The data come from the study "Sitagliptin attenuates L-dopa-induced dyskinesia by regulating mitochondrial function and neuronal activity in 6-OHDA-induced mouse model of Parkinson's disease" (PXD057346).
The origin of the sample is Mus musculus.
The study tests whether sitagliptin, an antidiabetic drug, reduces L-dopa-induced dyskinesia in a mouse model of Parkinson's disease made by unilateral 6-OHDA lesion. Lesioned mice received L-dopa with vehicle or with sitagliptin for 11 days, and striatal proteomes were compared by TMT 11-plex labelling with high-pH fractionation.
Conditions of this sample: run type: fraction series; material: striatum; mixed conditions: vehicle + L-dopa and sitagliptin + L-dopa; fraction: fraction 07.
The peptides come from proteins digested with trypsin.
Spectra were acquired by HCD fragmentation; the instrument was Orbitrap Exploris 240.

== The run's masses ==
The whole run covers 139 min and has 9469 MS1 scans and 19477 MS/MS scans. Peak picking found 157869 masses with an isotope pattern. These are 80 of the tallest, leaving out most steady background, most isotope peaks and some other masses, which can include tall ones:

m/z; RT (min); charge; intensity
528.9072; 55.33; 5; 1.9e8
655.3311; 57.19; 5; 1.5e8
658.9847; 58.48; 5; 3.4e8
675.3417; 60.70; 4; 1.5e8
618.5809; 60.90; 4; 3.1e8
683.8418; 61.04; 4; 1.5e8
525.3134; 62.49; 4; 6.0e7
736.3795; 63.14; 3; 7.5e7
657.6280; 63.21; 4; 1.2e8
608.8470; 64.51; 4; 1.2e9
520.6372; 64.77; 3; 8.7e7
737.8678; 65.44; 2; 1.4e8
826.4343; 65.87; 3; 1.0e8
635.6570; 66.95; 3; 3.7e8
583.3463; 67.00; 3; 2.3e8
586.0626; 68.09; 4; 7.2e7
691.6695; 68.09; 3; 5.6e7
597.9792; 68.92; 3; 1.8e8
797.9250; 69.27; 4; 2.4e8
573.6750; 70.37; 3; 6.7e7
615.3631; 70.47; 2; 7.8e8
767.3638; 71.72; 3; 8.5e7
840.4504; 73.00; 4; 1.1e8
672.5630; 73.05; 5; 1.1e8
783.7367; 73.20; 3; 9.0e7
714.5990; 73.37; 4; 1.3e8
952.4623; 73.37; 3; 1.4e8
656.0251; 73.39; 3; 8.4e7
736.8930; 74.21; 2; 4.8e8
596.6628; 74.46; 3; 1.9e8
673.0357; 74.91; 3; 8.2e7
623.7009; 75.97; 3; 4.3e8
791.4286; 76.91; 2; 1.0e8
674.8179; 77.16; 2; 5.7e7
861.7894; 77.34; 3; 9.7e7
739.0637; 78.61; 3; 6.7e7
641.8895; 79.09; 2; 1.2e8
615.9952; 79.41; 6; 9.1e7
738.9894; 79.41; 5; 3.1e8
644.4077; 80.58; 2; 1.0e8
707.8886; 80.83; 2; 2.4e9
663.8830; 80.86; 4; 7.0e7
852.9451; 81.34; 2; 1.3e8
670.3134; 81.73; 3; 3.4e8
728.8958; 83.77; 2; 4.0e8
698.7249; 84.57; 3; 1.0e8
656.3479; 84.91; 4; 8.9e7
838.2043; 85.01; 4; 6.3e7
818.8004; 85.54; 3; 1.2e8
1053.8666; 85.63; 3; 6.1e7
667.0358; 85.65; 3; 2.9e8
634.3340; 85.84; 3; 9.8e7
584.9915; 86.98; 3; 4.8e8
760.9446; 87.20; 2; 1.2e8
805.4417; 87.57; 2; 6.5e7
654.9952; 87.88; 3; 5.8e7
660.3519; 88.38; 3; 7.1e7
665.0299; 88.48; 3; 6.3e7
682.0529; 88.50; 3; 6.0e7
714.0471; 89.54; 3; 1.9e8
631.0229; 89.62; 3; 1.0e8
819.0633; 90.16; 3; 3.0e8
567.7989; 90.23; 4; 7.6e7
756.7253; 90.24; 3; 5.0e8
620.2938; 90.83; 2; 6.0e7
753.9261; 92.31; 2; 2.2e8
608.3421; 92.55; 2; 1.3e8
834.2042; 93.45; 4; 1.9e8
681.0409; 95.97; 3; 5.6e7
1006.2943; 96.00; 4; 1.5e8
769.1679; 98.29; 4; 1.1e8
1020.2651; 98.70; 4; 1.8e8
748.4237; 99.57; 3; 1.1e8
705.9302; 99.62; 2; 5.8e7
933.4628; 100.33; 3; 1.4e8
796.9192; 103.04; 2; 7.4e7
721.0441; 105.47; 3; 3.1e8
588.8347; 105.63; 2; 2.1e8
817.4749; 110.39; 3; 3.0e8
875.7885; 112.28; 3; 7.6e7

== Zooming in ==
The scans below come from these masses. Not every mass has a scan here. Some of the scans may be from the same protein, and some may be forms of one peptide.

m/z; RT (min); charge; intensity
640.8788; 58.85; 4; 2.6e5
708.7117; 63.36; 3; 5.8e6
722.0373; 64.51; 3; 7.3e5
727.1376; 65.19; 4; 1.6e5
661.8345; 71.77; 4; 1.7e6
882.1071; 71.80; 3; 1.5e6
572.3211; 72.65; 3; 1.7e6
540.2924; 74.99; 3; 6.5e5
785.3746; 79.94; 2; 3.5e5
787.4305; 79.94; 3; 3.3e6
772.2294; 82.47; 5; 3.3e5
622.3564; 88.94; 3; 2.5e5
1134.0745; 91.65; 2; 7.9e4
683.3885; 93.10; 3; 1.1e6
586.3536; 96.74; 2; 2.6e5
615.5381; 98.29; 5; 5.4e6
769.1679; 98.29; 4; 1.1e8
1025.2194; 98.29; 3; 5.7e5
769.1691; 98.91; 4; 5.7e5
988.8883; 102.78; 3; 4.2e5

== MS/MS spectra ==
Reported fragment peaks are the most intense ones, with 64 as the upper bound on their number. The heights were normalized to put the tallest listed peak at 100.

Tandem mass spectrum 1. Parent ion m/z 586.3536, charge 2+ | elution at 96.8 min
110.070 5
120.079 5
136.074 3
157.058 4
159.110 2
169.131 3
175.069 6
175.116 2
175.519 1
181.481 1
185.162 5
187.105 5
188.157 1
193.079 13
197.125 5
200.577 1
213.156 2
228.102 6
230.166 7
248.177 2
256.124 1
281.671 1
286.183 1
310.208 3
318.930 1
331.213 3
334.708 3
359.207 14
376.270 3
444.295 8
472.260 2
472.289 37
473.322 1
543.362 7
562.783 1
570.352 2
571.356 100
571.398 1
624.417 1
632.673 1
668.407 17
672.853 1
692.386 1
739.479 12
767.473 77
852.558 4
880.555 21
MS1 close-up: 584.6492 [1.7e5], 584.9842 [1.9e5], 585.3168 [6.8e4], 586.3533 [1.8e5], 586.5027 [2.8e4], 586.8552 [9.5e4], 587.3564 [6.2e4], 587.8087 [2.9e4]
Fragment assignments:
y2	193.079
b1	359.207
b2	472.289
b3	571.356
b4	668.407
b5	767.473
b6	880.555
y2-H2O	175.069
a1	331.213
a2	444.295
a3	543.362
a5	739.479
a6	852.558
internal VS-CO	159.110
internal VP-CO	169.131
internal IV-CO	185.162
internal VS	187.105
internal VP	197.125
internal IV	213.156
internal IVP	310.208
intact tag	230.166
Peptide matches:
* [+229.1629]-EIVPVLVSS, probability 0.99
Source protein: Acetyl-CoA acetyltransferase, cytosolic (Acat2, Q8CAY6)

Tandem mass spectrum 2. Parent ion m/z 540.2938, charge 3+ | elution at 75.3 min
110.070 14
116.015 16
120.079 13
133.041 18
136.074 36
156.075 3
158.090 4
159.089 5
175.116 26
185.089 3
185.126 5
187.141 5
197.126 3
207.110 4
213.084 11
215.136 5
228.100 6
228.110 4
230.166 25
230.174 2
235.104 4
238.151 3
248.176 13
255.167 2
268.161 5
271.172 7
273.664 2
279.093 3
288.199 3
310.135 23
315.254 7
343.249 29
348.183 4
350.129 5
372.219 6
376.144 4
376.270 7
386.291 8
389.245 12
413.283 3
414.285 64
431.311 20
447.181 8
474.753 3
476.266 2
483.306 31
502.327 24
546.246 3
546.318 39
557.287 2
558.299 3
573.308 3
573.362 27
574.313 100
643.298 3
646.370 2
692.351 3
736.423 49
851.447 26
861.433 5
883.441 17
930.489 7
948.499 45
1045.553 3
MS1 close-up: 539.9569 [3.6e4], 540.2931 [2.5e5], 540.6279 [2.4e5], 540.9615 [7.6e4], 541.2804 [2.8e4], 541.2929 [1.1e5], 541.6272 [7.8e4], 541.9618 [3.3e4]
Fragment assignments:
y1	175.116
y2	288.199
y3	389.245
y4	502.327
y5	573.362
y6	736.423
y7	851.447
y8	948.499
y8^2	474.753
y9	1045.553
b1	343.249
b2	414.285
b3	574.313
b6	883.441
y1-NH3	158.090
y2-NH3	271.172
y3-NH3	372.219
y8-H2O	930.489
a1	315.254
a2	386.291
a3	546.318
internal PD-CO	185.089
internal AL	185.126
internal LT-CO	187.141
internal LT-H2O	197.126
internal YA-CO	207.110
internal PD	213.084
internal LT	215.136
internal YA	235.104
internal DY	279.093
internal PPD	310.135
internal DYA	350.129
internal PDY	376.144
internal PDYA	447.181
C(cam) immonium	133.041
Y immonium	136.074
intact tag	230.166
Peptide matches:
* [+229.1629]-LAC[+57.0215]PPDYALTLR, probability 0.99
Source protein: Neuroligin 4-like (Nlgn4l, B0F2B4)

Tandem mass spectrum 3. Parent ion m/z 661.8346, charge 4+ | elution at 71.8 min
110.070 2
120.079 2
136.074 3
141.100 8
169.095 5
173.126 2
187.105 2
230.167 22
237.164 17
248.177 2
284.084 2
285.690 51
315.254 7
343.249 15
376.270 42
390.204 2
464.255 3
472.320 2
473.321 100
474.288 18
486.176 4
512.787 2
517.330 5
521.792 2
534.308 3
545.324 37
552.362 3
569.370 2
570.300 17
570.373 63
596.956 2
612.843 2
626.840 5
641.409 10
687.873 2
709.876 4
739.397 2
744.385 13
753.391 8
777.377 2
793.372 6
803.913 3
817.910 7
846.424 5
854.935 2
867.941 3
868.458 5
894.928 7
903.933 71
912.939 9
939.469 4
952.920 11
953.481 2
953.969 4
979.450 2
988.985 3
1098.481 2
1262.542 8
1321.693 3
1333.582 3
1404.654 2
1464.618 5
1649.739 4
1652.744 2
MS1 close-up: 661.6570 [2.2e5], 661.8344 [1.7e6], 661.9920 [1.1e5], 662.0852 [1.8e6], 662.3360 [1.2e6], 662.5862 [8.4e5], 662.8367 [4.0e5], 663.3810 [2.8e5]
Fragment assignments:
y1	376.270
y2	473.321
y2^2	237.164
y3	570.373
y3^2	285.690
y4	641.409
b1	343.249
b2	474.288
b3	545.324
b7^2	512.787
b8^2	570.300
b9^2	626.840
b15^2	952.920
y3-H2O	552.362
b10-H3PO4	1321.693
b11-H3PO4^2	709.876
b12-H3PO4^2	753.391
b12-H2O^2	793.372
b13-H3PO4^2	817.910
b14-H3PO4^2	846.424
b15-H3PO4^2	903.933
b17-H3PO4^2	988.985
a1	315.254
a3	517.330
internal AP-CO	141.100
internal AP	169.095
internal PSEGD	486.176
intact tag	230.167
Peptide matches:
* [+229.1629]-IMAPPERDLS[+79.9663]PSEGDVAPPK[+229.1629], probability 0.95
Source protein: Capping protein inhibiting regulator of actin like (Cracdl, E9Q3M9)

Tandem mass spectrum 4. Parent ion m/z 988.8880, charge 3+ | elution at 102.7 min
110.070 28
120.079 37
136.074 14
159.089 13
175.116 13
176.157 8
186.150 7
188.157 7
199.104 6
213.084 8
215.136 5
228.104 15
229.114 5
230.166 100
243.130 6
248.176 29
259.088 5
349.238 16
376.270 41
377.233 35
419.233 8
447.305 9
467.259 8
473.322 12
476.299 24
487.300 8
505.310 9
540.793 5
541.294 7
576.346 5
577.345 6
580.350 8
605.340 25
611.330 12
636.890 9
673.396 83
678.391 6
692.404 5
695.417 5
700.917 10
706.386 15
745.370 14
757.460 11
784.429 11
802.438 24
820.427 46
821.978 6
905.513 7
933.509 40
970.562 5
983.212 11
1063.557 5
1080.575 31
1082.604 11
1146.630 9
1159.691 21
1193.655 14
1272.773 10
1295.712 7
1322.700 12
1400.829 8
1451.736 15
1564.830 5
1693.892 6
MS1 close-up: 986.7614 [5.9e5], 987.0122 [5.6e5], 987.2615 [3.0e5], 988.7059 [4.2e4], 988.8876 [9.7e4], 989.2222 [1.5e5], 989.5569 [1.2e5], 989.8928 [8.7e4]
Fragment assignments:
y1	376.270
y2	505.310
y3	576.346
y4	673.396
y5	802.438
y6	1159.691
y6^2	580.350
y7	1272.773
y7^2	636.890
y8	1400.829
y8^2	700.917
y9^2	757.460
y10^2	821.978
b1	377.233
b2	476.299
b3	605.340
b4	706.386
b5	820.427
b6	933.509
b7	1080.575
b8	1193.655
b9	1322.700
b10	1451.736
b11	1564.830
b15^2	1146.630
y2-H2O	487.300
y5-H2O	784.429
y8-NH3^2	692.404
b7-NH3	1063.557
a1	349.238
a3	577.345
a4	678.391
a6	905.513
precursor-NH3^3	983.212
internal LE-CO	215.136
internal VE	229.114
internal LE	243.130
internal EE	259.088
F immonium	120.079
intact tag	230.166
Peptide matches:
* [+229.1629]-FVETNLFLEEIQIK[+229.1629]EPAEK[+229.1629], probability 0.99
Source protein: N-terminal kinase-like protein (Scyl1, Q9EQC5)

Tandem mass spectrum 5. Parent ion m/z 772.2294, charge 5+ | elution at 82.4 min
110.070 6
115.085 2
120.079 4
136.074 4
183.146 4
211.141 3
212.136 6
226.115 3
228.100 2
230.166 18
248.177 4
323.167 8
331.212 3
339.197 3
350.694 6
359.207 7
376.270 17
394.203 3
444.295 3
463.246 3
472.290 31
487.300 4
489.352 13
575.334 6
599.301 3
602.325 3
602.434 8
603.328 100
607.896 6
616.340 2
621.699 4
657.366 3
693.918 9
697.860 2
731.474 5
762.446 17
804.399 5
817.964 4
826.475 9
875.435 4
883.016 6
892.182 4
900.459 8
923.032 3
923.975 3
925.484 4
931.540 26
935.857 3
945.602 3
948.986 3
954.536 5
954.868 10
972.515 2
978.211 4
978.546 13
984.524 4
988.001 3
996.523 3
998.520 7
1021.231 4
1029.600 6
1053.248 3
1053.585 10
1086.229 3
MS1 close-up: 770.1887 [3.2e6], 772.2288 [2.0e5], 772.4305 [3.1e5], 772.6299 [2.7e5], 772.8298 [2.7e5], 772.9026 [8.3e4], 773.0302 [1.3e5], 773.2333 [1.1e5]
Fragment assignments:
y1	376.270
y2	489.352
y3	602.434
y4	731.474
y6	945.602
y8^2	607.896
y10^2	693.918
y11^2	762.446
y12^2	826.475
y13^2	883.016
y14^2	931.540
y16^2	1029.600
y21^3	954.536
y22^3	978.211
y24^3	1053.248
b1	359.207
b2	472.290
b3	603.328
b6	925.484
b7	996.523
b12^2	900.459
b13^2	948.986
b14^2	998.520
y12-NH3^2	817.964
y14-NH3^2	923.032
a1	331.212
a2	444.295
a3	575.334
internal PL-CO	183.146
internal PL	211.141
internal PQ	226.115
internal PPQ	323.167
internal PLQ	339.197
internal PPQA	394.203
internal EK[+229.1629]	487.300
internal EK[+229.1629]E	616.340
H immonium	110.070
intact tag	230.166
y21^3 isotope	954.868
y22^3 isotope	978.546
y24^3 isotope	1053.585
Peptide matches:
* [+229.1629]-ELMPPQAGMEK[+229.1629]EPVPLQHGDRITIEILK[+229.1629], probability 0.99
Source protein: Deubiquitinating protein VCPIP1 (Vcpip1, Q8CDG3)

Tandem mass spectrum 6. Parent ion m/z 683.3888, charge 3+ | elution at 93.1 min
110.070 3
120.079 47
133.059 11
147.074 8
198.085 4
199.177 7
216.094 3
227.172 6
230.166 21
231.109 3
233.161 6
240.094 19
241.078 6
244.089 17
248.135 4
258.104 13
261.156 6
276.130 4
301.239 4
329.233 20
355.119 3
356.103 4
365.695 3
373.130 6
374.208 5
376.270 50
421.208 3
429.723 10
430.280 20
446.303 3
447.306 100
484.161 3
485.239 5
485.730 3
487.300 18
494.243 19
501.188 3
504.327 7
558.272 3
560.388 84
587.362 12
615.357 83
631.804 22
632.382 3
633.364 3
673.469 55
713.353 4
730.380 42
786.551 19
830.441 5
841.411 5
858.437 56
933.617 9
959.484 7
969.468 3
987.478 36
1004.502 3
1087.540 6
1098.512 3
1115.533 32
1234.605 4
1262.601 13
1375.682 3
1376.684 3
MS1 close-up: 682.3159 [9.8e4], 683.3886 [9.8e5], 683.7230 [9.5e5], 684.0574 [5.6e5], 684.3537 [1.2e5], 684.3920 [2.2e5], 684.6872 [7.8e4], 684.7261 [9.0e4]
Fragment assignments:
y1	376.270
y2	447.306
y3	560.388
y4	673.469
y5	786.551
y6	933.617
b1	329.233
b2	430.280
b3	487.300
b4	615.357
b5	730.380
b6	858.437
b7	987.478
b8	1115.533
b9	1262.601
b10	1375.682
b5-NH3	713.353
b6-NH3	841.411
b7-H2O	969.468
b8-NH3	1098.512
a1	301.239
a4	587.362
a6	830.441
a7	959.484
a8	1087.540
a9	1234.605
internal LL-CO	199.177
internal QN[+0.9840]-CO	216.094
internal LL	227.172
internal FL-CO	233.161
internal QE-H2O	240.094
internal QN[+0.9840]	244.089
internal QF-CO	248.135
internal QE	258.104
internal FL	261.156
internal QF	276.130
internal N[+0.9840]QE-H2O	355.119
internal N[+0.9840]QE	373.130
internal QN[+0.9840]QE	501.188
F immonium	120.079
intact tag	230.166
b10 isotope	1376.684
Peptide matches:
* [+229.1629]-VTGQN[+0.9840]QEQFLLLAK[+229.1629], probability 0.99
Source protein: COP9 signalosome complex subunit 7a (Cops7a, Q9CZ04)

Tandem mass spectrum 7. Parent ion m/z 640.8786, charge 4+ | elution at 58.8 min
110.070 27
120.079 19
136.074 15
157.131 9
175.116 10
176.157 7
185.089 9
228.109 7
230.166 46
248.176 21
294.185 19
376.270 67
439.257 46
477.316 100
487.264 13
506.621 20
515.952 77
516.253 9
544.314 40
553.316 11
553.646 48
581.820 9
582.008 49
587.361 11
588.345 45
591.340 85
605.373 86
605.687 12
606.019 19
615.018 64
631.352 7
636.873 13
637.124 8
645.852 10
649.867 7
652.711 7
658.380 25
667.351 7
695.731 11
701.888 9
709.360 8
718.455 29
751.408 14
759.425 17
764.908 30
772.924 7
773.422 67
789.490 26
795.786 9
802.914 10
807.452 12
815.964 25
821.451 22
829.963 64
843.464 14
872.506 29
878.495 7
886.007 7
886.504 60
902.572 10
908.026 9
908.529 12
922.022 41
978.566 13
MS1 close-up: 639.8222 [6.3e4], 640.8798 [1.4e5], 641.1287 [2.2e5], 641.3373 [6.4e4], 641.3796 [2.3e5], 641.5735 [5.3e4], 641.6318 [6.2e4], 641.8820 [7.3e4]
Fragment assignments:
y1	376.270
y2	477.316
y3	605.373
y4	718.455
y5	789.490
y6	902.572
b2	487.264
b7^2	658.380
b7^3	439.257
b9^2	773.422
b9^3	515.952
b10^2	829.963
b10^3	553.646
b11^2	886.504
b11^3	591.340
b12^2	922.022
b12^3	615.018
b13^2	978.566
b13^3	652.711
y3-H2O	587.361
y3-NH3	588.345
y3-H2O^2	294.185
b7-NH3^2	649.867
b9-NH3^2	764.908
b10-NH3^2	821.451
intact tag	230.166
Peptide matches:
* [+229.1629]-QELSRK[+229.1629]DTELLALQTK[+229.1629], probability 0.99
Source protein: ELKS/Rab6-interacting/CAST family member 1 (Erc1, Q99MI1)

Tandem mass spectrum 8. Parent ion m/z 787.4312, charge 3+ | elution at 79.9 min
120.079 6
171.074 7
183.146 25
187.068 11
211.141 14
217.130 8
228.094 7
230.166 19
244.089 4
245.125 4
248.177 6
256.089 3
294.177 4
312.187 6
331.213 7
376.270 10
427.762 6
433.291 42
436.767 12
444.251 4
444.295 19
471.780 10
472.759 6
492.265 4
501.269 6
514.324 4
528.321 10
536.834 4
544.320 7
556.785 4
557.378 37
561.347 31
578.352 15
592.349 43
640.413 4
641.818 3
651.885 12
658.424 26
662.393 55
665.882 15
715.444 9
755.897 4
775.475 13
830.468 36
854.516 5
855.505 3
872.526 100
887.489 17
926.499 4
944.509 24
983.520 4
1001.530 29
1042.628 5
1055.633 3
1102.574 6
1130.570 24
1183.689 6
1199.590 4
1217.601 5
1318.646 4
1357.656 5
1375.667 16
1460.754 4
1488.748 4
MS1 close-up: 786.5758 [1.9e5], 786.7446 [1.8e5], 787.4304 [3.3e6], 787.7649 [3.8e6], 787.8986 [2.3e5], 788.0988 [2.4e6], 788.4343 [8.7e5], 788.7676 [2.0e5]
Fragment assignments:
y1	376.270
y2	433.291
y3	561.347
y4	662.393
y5	775.475
y6	872.526
y6^2	436.767
y8	1042.628
b1	331.213
b2	444.295
b3	557.378
b4	658.424
b5	715.444
b6	830.468
b7	887.489
b8	944.509
b9	1001.530
b10	1130.570
b11	1217.601
b12	1318.646
b13	1375.667
b14	1488.748
y3-NH3	544.320
y6-H2O	854.516
y6-NH3	855.505
y6-H2O^2	427.762
b4-H2O	640.413
b8-H2O	926.499
b9-H2O	983.520
b11-H2O	1199.590
b13-H2O	1357.656
a10	1102.574
a14	1460.754
internal LP-CO	183.146
internal GE	187.068
internal LP	211.141
internal GGE	244.089
internal PLT-H2O	294.177
internal PLT	312.187
intact tag	230.166
Peptide matches:
* [+229.1629]-TLLTGDGGGESTGLPLTQGK[+229.1629], probability 0.99
Source protein: Myosin phosphatase Rho-interacting protein (Mprip, Q5SWZ5)

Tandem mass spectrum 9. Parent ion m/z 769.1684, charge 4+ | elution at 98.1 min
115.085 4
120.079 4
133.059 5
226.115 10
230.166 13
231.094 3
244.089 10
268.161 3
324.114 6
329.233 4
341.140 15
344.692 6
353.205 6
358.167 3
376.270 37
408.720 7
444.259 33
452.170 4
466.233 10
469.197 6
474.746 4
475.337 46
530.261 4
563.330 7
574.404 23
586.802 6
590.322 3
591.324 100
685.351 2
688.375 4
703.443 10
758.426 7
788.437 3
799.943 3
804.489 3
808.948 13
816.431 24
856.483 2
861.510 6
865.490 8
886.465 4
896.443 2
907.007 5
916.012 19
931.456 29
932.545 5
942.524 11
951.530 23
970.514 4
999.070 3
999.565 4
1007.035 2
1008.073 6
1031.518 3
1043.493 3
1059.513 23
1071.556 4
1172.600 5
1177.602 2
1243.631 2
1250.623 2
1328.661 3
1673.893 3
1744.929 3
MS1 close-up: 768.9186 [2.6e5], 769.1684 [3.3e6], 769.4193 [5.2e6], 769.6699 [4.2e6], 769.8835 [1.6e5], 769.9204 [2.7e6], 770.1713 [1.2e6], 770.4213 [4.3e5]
Fragment assignments:
y1	376.270
y2	475.337
y3	574.404
y4	703.443
y5	804.489
y6	861.510
y7	932.545
y12^2	758.426
y13^2	808.948
y14^2	865.490
y15^2	916.012
y16^2	951.530
y17^2	1008.073
b1	329.233
b2	444.259
b3	591.324
b4	688.375
b5	816.431
b6	931.456
b7	1059.513
b8	1172.600
b9	1243.631
b14^2	886.465
b16^2	1007.035
b17^2	1071.556
b21^2	1250.623
y13-H2O^2	799.943
y14-H2O^2	856.483
y15-H2O^2	907.007
y16-H2O^2	942.524
y17-H2O^2	999.070
y17-NH3^2	999.565
b20-NH3^2	1177.602
a3	563.330
a5	788.437
a7	1031.518
internal PQ	226.115
internal TE	231.094
internal QD	244.089
internal PQD	341.140
internal PQDQ	469.197
F immonium	120.079
intact tag	230.166
Peptide matches:
* [+229.1629]-VDFPQDQLATLTGRIQEAGTEVVK[+229.1629], probability 0.99
Source protein: Malate dehydrogenase, mitochondrial (Mdh2, P08249)

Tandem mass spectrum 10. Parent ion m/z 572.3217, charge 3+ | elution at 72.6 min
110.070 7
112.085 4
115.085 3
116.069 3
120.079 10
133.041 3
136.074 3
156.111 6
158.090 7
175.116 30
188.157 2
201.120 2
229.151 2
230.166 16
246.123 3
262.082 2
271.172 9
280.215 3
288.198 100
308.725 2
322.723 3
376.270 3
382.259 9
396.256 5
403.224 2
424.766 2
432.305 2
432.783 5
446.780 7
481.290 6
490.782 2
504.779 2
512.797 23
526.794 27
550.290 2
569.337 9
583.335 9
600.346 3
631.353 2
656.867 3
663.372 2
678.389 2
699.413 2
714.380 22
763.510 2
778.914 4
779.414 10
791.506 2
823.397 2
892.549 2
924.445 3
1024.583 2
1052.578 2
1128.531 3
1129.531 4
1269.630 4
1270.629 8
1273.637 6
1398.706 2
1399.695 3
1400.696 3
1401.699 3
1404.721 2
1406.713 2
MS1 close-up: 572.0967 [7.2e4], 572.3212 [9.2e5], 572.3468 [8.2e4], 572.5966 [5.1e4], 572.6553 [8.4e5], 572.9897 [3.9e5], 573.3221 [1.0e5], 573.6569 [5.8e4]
Fragment assignments:
y1	175.116
y2	288.198
y3	403.224
y4	550.290
y5	663.372
y6	823.397
y7	924.445
y9	1128.531
b2^2	322.723
b3	791.506
b3^2	396.256
b4	892.549
b4^2	446.780
b5	1052.578
b5^2	526.794
b6^2	583.335
b7^2	656.867
b8^2	714.380
y1-NH3	158.090
y2-NH3	271.172
a3	763.510
a5	1024.583
internal TC[+57.0215]	262.082
R-NH3 immonium	112.085
F immonium	120.079
C(cam) immonium	133.041
intact tag	230.166
y9 isotope	1129.531
Peptide matches:
* [+229.1629]-K[+229.1629]GFTC[+57.0215]IFDLR, probability 0.99
Source protein: DmX-like protein 1 (Dmxl1, Q6PNC0)

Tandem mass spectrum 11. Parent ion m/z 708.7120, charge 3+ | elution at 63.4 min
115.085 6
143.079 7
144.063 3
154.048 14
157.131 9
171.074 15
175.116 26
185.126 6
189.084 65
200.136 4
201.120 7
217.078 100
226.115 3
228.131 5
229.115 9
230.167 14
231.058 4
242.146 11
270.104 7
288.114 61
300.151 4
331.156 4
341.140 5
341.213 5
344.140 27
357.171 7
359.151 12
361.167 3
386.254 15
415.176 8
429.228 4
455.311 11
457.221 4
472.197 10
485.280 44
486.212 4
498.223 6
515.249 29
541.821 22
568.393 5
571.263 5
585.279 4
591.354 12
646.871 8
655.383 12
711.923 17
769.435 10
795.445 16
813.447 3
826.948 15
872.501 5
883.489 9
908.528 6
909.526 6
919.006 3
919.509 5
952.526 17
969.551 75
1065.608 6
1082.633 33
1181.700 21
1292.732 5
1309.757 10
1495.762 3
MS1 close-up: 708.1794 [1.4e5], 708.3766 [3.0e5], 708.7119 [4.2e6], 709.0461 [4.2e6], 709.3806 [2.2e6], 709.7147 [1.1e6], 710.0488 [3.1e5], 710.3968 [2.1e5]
Fragment assignments:
y1	175.116
y4	515.249
y5	872.501
y6	969.551
y6^2	485.280
y7	1082.633
y7^2	541.821
y8	1181.700
y8^2	591.354
y9	1309.757
y9^2	655.383
y10^2	711.923
y11^2	769.435
y12^2	826.948
y13^2	883.489
y14^2	919.006
b2	217.078
b3	288.114
b4	359.151
y4-NH3	498.223
y6-NH3	952.526
y7-NH3	1065.608
y9-NH3	1292.732
y9-NH3^2	646.871
b3-H2O	270.104
b4-H2O	341.140
a2	189.084
a4	331.156
internal AA-CO	115.085
internal AA	143.079
internal AL-CO	157.131
internal AL	185.126
internal QV-CO	200.136
internal LD-CO	201.120
internal PQ	226.115
internal QV	228.131
internal LD	229.115
internal DD	231.058
internal LQ	242.146
internal ALD	300.151
internal LQV	341.213
internal LDD	344.140
internal DLQ	357.171
internal ALDD	415.176
internal PK[+229.1629]	455.311
internal LDDL	457.221
internal DDLQ	472.197
internal LPK[+229.1629]	568.393
internal PK[+229.1629]PQD	795.445
intact tag	230.167
y14^2 isotope	919.509
Peptide matches:
* SEAALDDLQVLPK[+229.1629]PQDR, probability 0.99
Source protein: Capping protein inhibiting regulator of actin like (Cracdl, E9Q3M9)

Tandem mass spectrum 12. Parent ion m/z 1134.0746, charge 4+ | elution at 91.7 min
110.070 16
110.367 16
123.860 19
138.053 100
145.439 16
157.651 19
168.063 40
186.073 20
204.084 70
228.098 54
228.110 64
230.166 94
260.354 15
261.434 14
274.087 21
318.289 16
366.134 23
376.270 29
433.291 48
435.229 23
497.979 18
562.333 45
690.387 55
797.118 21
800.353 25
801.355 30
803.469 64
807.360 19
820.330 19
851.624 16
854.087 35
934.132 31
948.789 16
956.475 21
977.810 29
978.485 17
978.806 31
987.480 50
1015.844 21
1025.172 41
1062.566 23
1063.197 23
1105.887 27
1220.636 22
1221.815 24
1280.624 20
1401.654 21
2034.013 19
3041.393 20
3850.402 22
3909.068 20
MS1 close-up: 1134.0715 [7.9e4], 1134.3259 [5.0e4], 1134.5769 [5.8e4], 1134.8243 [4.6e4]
Fragment assignments:
y1	376.270
y2	433.291
y3	562.333
y4	690.387
y5	803.469
y7	1062.566
y9	1220.636
b4	800.353
intact tag	230.166
b4 isotope	801.355
Peptide matches:
* [+229.1629]-YYEDK[+229.1629]PEGGAC[+57.0215]AGVK[+229.1629]EDLGAC[+57.0215]LLQSAC[+57.0215]VLQEGK[+229.1629] with an M+1 precursor, probability 0.90
Source protein: Cytochrome c oxidase assembly factor 5 (Coa5, Q99M07)

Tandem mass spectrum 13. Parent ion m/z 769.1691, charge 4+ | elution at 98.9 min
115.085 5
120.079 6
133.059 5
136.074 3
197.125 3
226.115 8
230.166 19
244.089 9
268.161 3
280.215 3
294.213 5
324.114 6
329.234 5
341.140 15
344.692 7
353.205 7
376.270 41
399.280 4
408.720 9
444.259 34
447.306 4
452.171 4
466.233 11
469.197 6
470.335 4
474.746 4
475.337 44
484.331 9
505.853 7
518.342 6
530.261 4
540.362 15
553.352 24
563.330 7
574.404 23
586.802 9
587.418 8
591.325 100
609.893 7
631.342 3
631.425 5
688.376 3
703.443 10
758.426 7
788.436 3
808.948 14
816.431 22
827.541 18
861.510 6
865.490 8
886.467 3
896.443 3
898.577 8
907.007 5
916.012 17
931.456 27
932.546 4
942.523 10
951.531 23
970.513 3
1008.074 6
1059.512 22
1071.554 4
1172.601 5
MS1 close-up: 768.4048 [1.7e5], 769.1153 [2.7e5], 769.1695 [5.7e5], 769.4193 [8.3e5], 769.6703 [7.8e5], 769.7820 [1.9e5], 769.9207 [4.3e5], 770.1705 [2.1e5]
Same precursor as scan 9. The peaks in common include scan 9's y6, y7, y12^2, y13^2, y14^2, y15^2, y16^2 and y17^2.
Fragment assignments:
y1	376.270
y2	475.337
y3	574.404
y4	703.443
y6	861.510
y7	932.546
y12^2	758.426
y13^2	808.948
y14^2	865.490
y15^2	916.012
y16^2	951.531
y17^2	1008.074
b1	329.234
b2	444.259
b3	591.325
b4	688.376
b5	816.431
b6	931.456
b7	1059.512
b8	1172.601
b14^2	886.467
b17^2	1071.554
y15-H2O^2	907.007
y16-H2O^2	942.523
a3	563.330
a5	788.436
internal PQ	226.115
internal QD	244.089
internal PQD	341.140
internal PQDQ	469.197
F immonium	120.079
intact tag	230.166
Peptide matches:
* [+229.1629]-VDFPQDQLATLTGRIQEAGTEVVK[+229.1629], probability 0.99
Source protein: Malate dehydrogenase, mitochondrial (Mdh2, P08249)

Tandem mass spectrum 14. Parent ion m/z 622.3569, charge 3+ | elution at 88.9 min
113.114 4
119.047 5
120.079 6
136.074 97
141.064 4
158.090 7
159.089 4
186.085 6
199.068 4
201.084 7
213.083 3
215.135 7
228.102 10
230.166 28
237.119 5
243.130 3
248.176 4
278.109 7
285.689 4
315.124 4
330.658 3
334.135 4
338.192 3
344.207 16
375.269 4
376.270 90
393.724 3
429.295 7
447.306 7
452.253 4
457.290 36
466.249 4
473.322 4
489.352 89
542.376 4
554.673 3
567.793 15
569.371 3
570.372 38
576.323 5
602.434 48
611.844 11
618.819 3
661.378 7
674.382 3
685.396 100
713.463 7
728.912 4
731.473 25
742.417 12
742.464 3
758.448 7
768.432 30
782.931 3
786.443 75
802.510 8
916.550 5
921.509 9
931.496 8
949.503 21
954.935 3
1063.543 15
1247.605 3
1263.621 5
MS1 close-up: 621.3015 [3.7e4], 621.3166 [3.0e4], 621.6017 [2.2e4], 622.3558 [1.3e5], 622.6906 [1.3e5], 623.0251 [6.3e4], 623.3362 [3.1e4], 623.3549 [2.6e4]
Fragment assignments:
y1	376.270
y2	489.352
y3	602.434
y4	731.473
y5	802.510
y6	916.550
b1	344.207
b2	457.290
b3	570.372
b4	685.396
b5	786.443
b6	949.503
b7	1063.543
b9	1263.621
y4-H2O	713.463
b5-H2O	768.432
b6-H2O	931.496
a2	429.295
a3	542.376
a5	758.448
a6	921.509
internal NA-CO	158.090
internal NA	186.085
internal AE	201.084
internal EL-CO	215.135
internal EL	243.130
internal YN	278.109
internal NAE	315.124
Y immonium	136.074
intact tag	230.166
Peptide matches:
* [+229.1629]-NLLDTYNAELLK[+229.1629], probability 0.99
Source protein: Histone-lysine N-methyltransferase 2A (Kmt2a, P55200)

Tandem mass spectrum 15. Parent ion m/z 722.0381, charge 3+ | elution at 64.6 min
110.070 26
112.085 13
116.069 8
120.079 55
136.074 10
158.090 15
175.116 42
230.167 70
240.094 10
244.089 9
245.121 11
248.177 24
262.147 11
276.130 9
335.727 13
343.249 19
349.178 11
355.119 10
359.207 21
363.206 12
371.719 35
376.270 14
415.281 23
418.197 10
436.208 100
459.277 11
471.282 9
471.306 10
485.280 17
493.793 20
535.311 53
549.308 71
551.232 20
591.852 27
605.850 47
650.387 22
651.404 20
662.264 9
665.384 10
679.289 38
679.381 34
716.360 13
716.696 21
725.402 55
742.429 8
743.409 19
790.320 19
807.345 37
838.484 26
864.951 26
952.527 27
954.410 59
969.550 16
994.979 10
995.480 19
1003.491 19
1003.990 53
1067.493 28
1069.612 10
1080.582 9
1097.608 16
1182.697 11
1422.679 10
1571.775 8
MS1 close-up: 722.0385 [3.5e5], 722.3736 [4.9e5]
Fragment assignments:
y1	175.116
y2	262.147
y3	349.178
y4	436.208
y5	551.232
y6	679.289
y7	807.345
y8	954.410
y9	1067.493
y12	1422.679
b1	343.249
b2	471.306
b4	742.429
b4^2	371.719
b6	969.550
b6^2	485.280
b7	1097.608
b7^2	549.308
b8^2	605.850
b9^2	679.381
b10^2	743.409
b12^2	864.951
y1-NH3	158.090
y2-NH3	245.121
y4-H2O	418.197
y6-NH3	662.264
y7-NH3	790.320
b4-NH3	725.402
b4-NH3^2	363.206
b5-NH3	838.484
b6-NH3	952.527
b7-NH3	1080.582
a7	1069.612
precursor-NH3^3	716.360
internal QD	244.089
internal FQ	276.130
R-NH3 immonium	112.085
F immonium	120.079
intact tag	230.167
precursor-NH3^3 isotope	716.696
Peptide matches:
* [+229.1629]-IQRDLNQLFQQDSSSR, probability 0.99
Source protein: ELKS/Rab6-interacting/CAST family member 1 (Erc1, Q99MI1)

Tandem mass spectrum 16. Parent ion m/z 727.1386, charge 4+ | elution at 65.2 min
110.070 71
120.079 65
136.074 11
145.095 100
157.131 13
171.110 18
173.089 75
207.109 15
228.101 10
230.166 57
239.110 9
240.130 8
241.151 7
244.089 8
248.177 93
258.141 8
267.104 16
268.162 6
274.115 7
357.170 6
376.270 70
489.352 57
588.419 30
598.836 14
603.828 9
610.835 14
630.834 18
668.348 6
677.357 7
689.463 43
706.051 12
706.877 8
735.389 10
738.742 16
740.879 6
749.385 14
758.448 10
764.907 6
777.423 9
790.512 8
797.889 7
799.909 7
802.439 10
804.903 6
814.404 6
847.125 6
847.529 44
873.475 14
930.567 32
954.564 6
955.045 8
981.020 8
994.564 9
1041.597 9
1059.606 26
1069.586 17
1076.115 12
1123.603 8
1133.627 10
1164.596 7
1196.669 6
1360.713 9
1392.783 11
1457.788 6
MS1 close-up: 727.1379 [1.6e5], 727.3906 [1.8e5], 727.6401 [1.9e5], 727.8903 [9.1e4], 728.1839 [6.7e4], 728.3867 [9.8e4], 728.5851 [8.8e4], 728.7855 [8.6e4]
Fragment assignments:
y1	376.270
y2	489.352
y3	588.419
y4	689.463
y5	790.512
y6	847.529
y7	994.564
y8	1123.603
y9^2	630.834
y7-CH4SO	930.567
y8-CH4SO	1059.606
y9-CH4SO	1196.669
y9-CH4SO^2	598.836
y11-CH4SO	1392.783
internal IGS-H2O	240.130
internal N[+0.9840]GA	244.089
internal IGS	258.141
internal N[+0.9840]GAL	357.170
H immonium	110.070
F immonium	120.079
intact tag	230.166
Peptide matches:
* [+229.1629]-TAIGSFN[+0.9840]GALSTVPVHEM[+15.9949]GTTVIK[+229.1629], probability 0.90
Source protein: Acetyl-CoA acetyltransferase, cytosolic (Acat2, Q8CAY6)

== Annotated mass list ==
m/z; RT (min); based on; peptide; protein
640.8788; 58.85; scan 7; [+229.1629]-QELSRK[+229.1629]DTELLALQTK[+229.1629]; Erc1
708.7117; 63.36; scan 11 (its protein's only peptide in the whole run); SEAALDDLQVLPK[+229.1629]PQDR; Cracdl (rests on one peptide)
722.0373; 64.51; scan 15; [+229.1629]-IQRDLNQLFQQDSSSR; Erc1
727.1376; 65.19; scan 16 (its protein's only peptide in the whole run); [+229.1629]-TAIGSFN[+0.9840]GALSTVPVHEM[+15.9949]GTTVIK[+229.1629]; Acat2 (rests on one peptide)
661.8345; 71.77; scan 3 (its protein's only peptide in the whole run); [+229.1629]-IMAPPERDLS[+79.9663]PSEGDVAPPK[+229.1629]; Cracdl (rests on one peptide)
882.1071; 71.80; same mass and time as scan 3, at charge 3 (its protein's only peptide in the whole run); [+229.1629]-IMAPPERDLS[+79.9663]PSEGDVAPPK[+229.1629]; Cracdl (rests on one peptide)
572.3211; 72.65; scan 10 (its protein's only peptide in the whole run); [+229.1629]-K[+229.1629]GFTC[+57.0215]IFDLR; Dmxl1 (rests on one peptide)
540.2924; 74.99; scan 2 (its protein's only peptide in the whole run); [+229.1629]-LAC[+57.0215]PPDYALTLR; Nlgn4l (rests on one peptide)
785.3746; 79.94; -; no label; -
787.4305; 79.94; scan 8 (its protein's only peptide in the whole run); [+229.1629]-TLLTGDGGGESTGLPLTQGK[+229.1629]; Mprip (rests on one peptide)
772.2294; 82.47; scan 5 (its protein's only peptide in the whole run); [+229.1629]-ELMPPQAGMEK[+229.1629]EPVPLQHGDRITIEILK[+229.1629]; Vcpip1 (rests on one peptide)
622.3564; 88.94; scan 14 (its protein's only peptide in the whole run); [+229.1629]-NLLDTYNAELLK[+229.1629]; Kmt2a (rests on one peptide)
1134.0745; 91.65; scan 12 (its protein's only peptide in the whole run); [+229.1629]-YYEDK[+229.1629]PEGGAC[+57.0215]AGVK[+229.1629]EDLGAC[+57.0215]LLQSAC[+57.0215]VLQEGK[+229.1629] with an M+1 precursor; Coa5 (rests on one peptide)
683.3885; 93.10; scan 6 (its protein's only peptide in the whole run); [+229.1629]-VTGQN[+0.9840]QEQFLLLAK[+229.1629]; Cops7a (rests on one peptide)
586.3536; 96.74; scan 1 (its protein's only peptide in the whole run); [+229.1629]-EIVPVLVSS; Acat2 (rests on one peptide)
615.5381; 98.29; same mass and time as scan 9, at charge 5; [+229.1629]-VDFPQDQLATLTGRIQEAGTEVVK[+229.1629]; Mdh2
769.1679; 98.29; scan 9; [+229.1629]-VDFPQDQLATLTGRIQEAGTEVVK[+229.1629]; Mdh2
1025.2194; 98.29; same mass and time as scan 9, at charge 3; [+229.1629]-VDFPQDQLATLTGRIQEAGTEVVK[+229.1629]; Mdh2
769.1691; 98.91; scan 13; [+229.1629]-VDFPQDQLATLTGRIQEAGTEVVK[+229.1629]; Mdh2
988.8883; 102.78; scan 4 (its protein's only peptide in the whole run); [+229.1629]-FVETNLFLEEIQIK[+229.1629]EPAEK[+229.1629]; Scyl1 (rests on one peptide)

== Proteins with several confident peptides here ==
- Scans 1 and 16: 2 peptides of Acetyl-CoA acetyltransferase, cytosolic (Acat2, Q8CAY6). These scans cover residues 16-39 and 201-209 of its 397 residues.
- Scans 3 and 11: 2 peptides of Capping protein inhibiting regulator of actin like (Cracdl, E9Q3M9). These scans cover residues 603-622 and 828-844 of its 1175 residues.
- Scans 7 and 15: 2 peptides of ELKS/Rab6-interacting/CAST family member 1 (Erc1, Q99MI1). These scans cover residues 238-253 and 473-488 of its 1120 residues.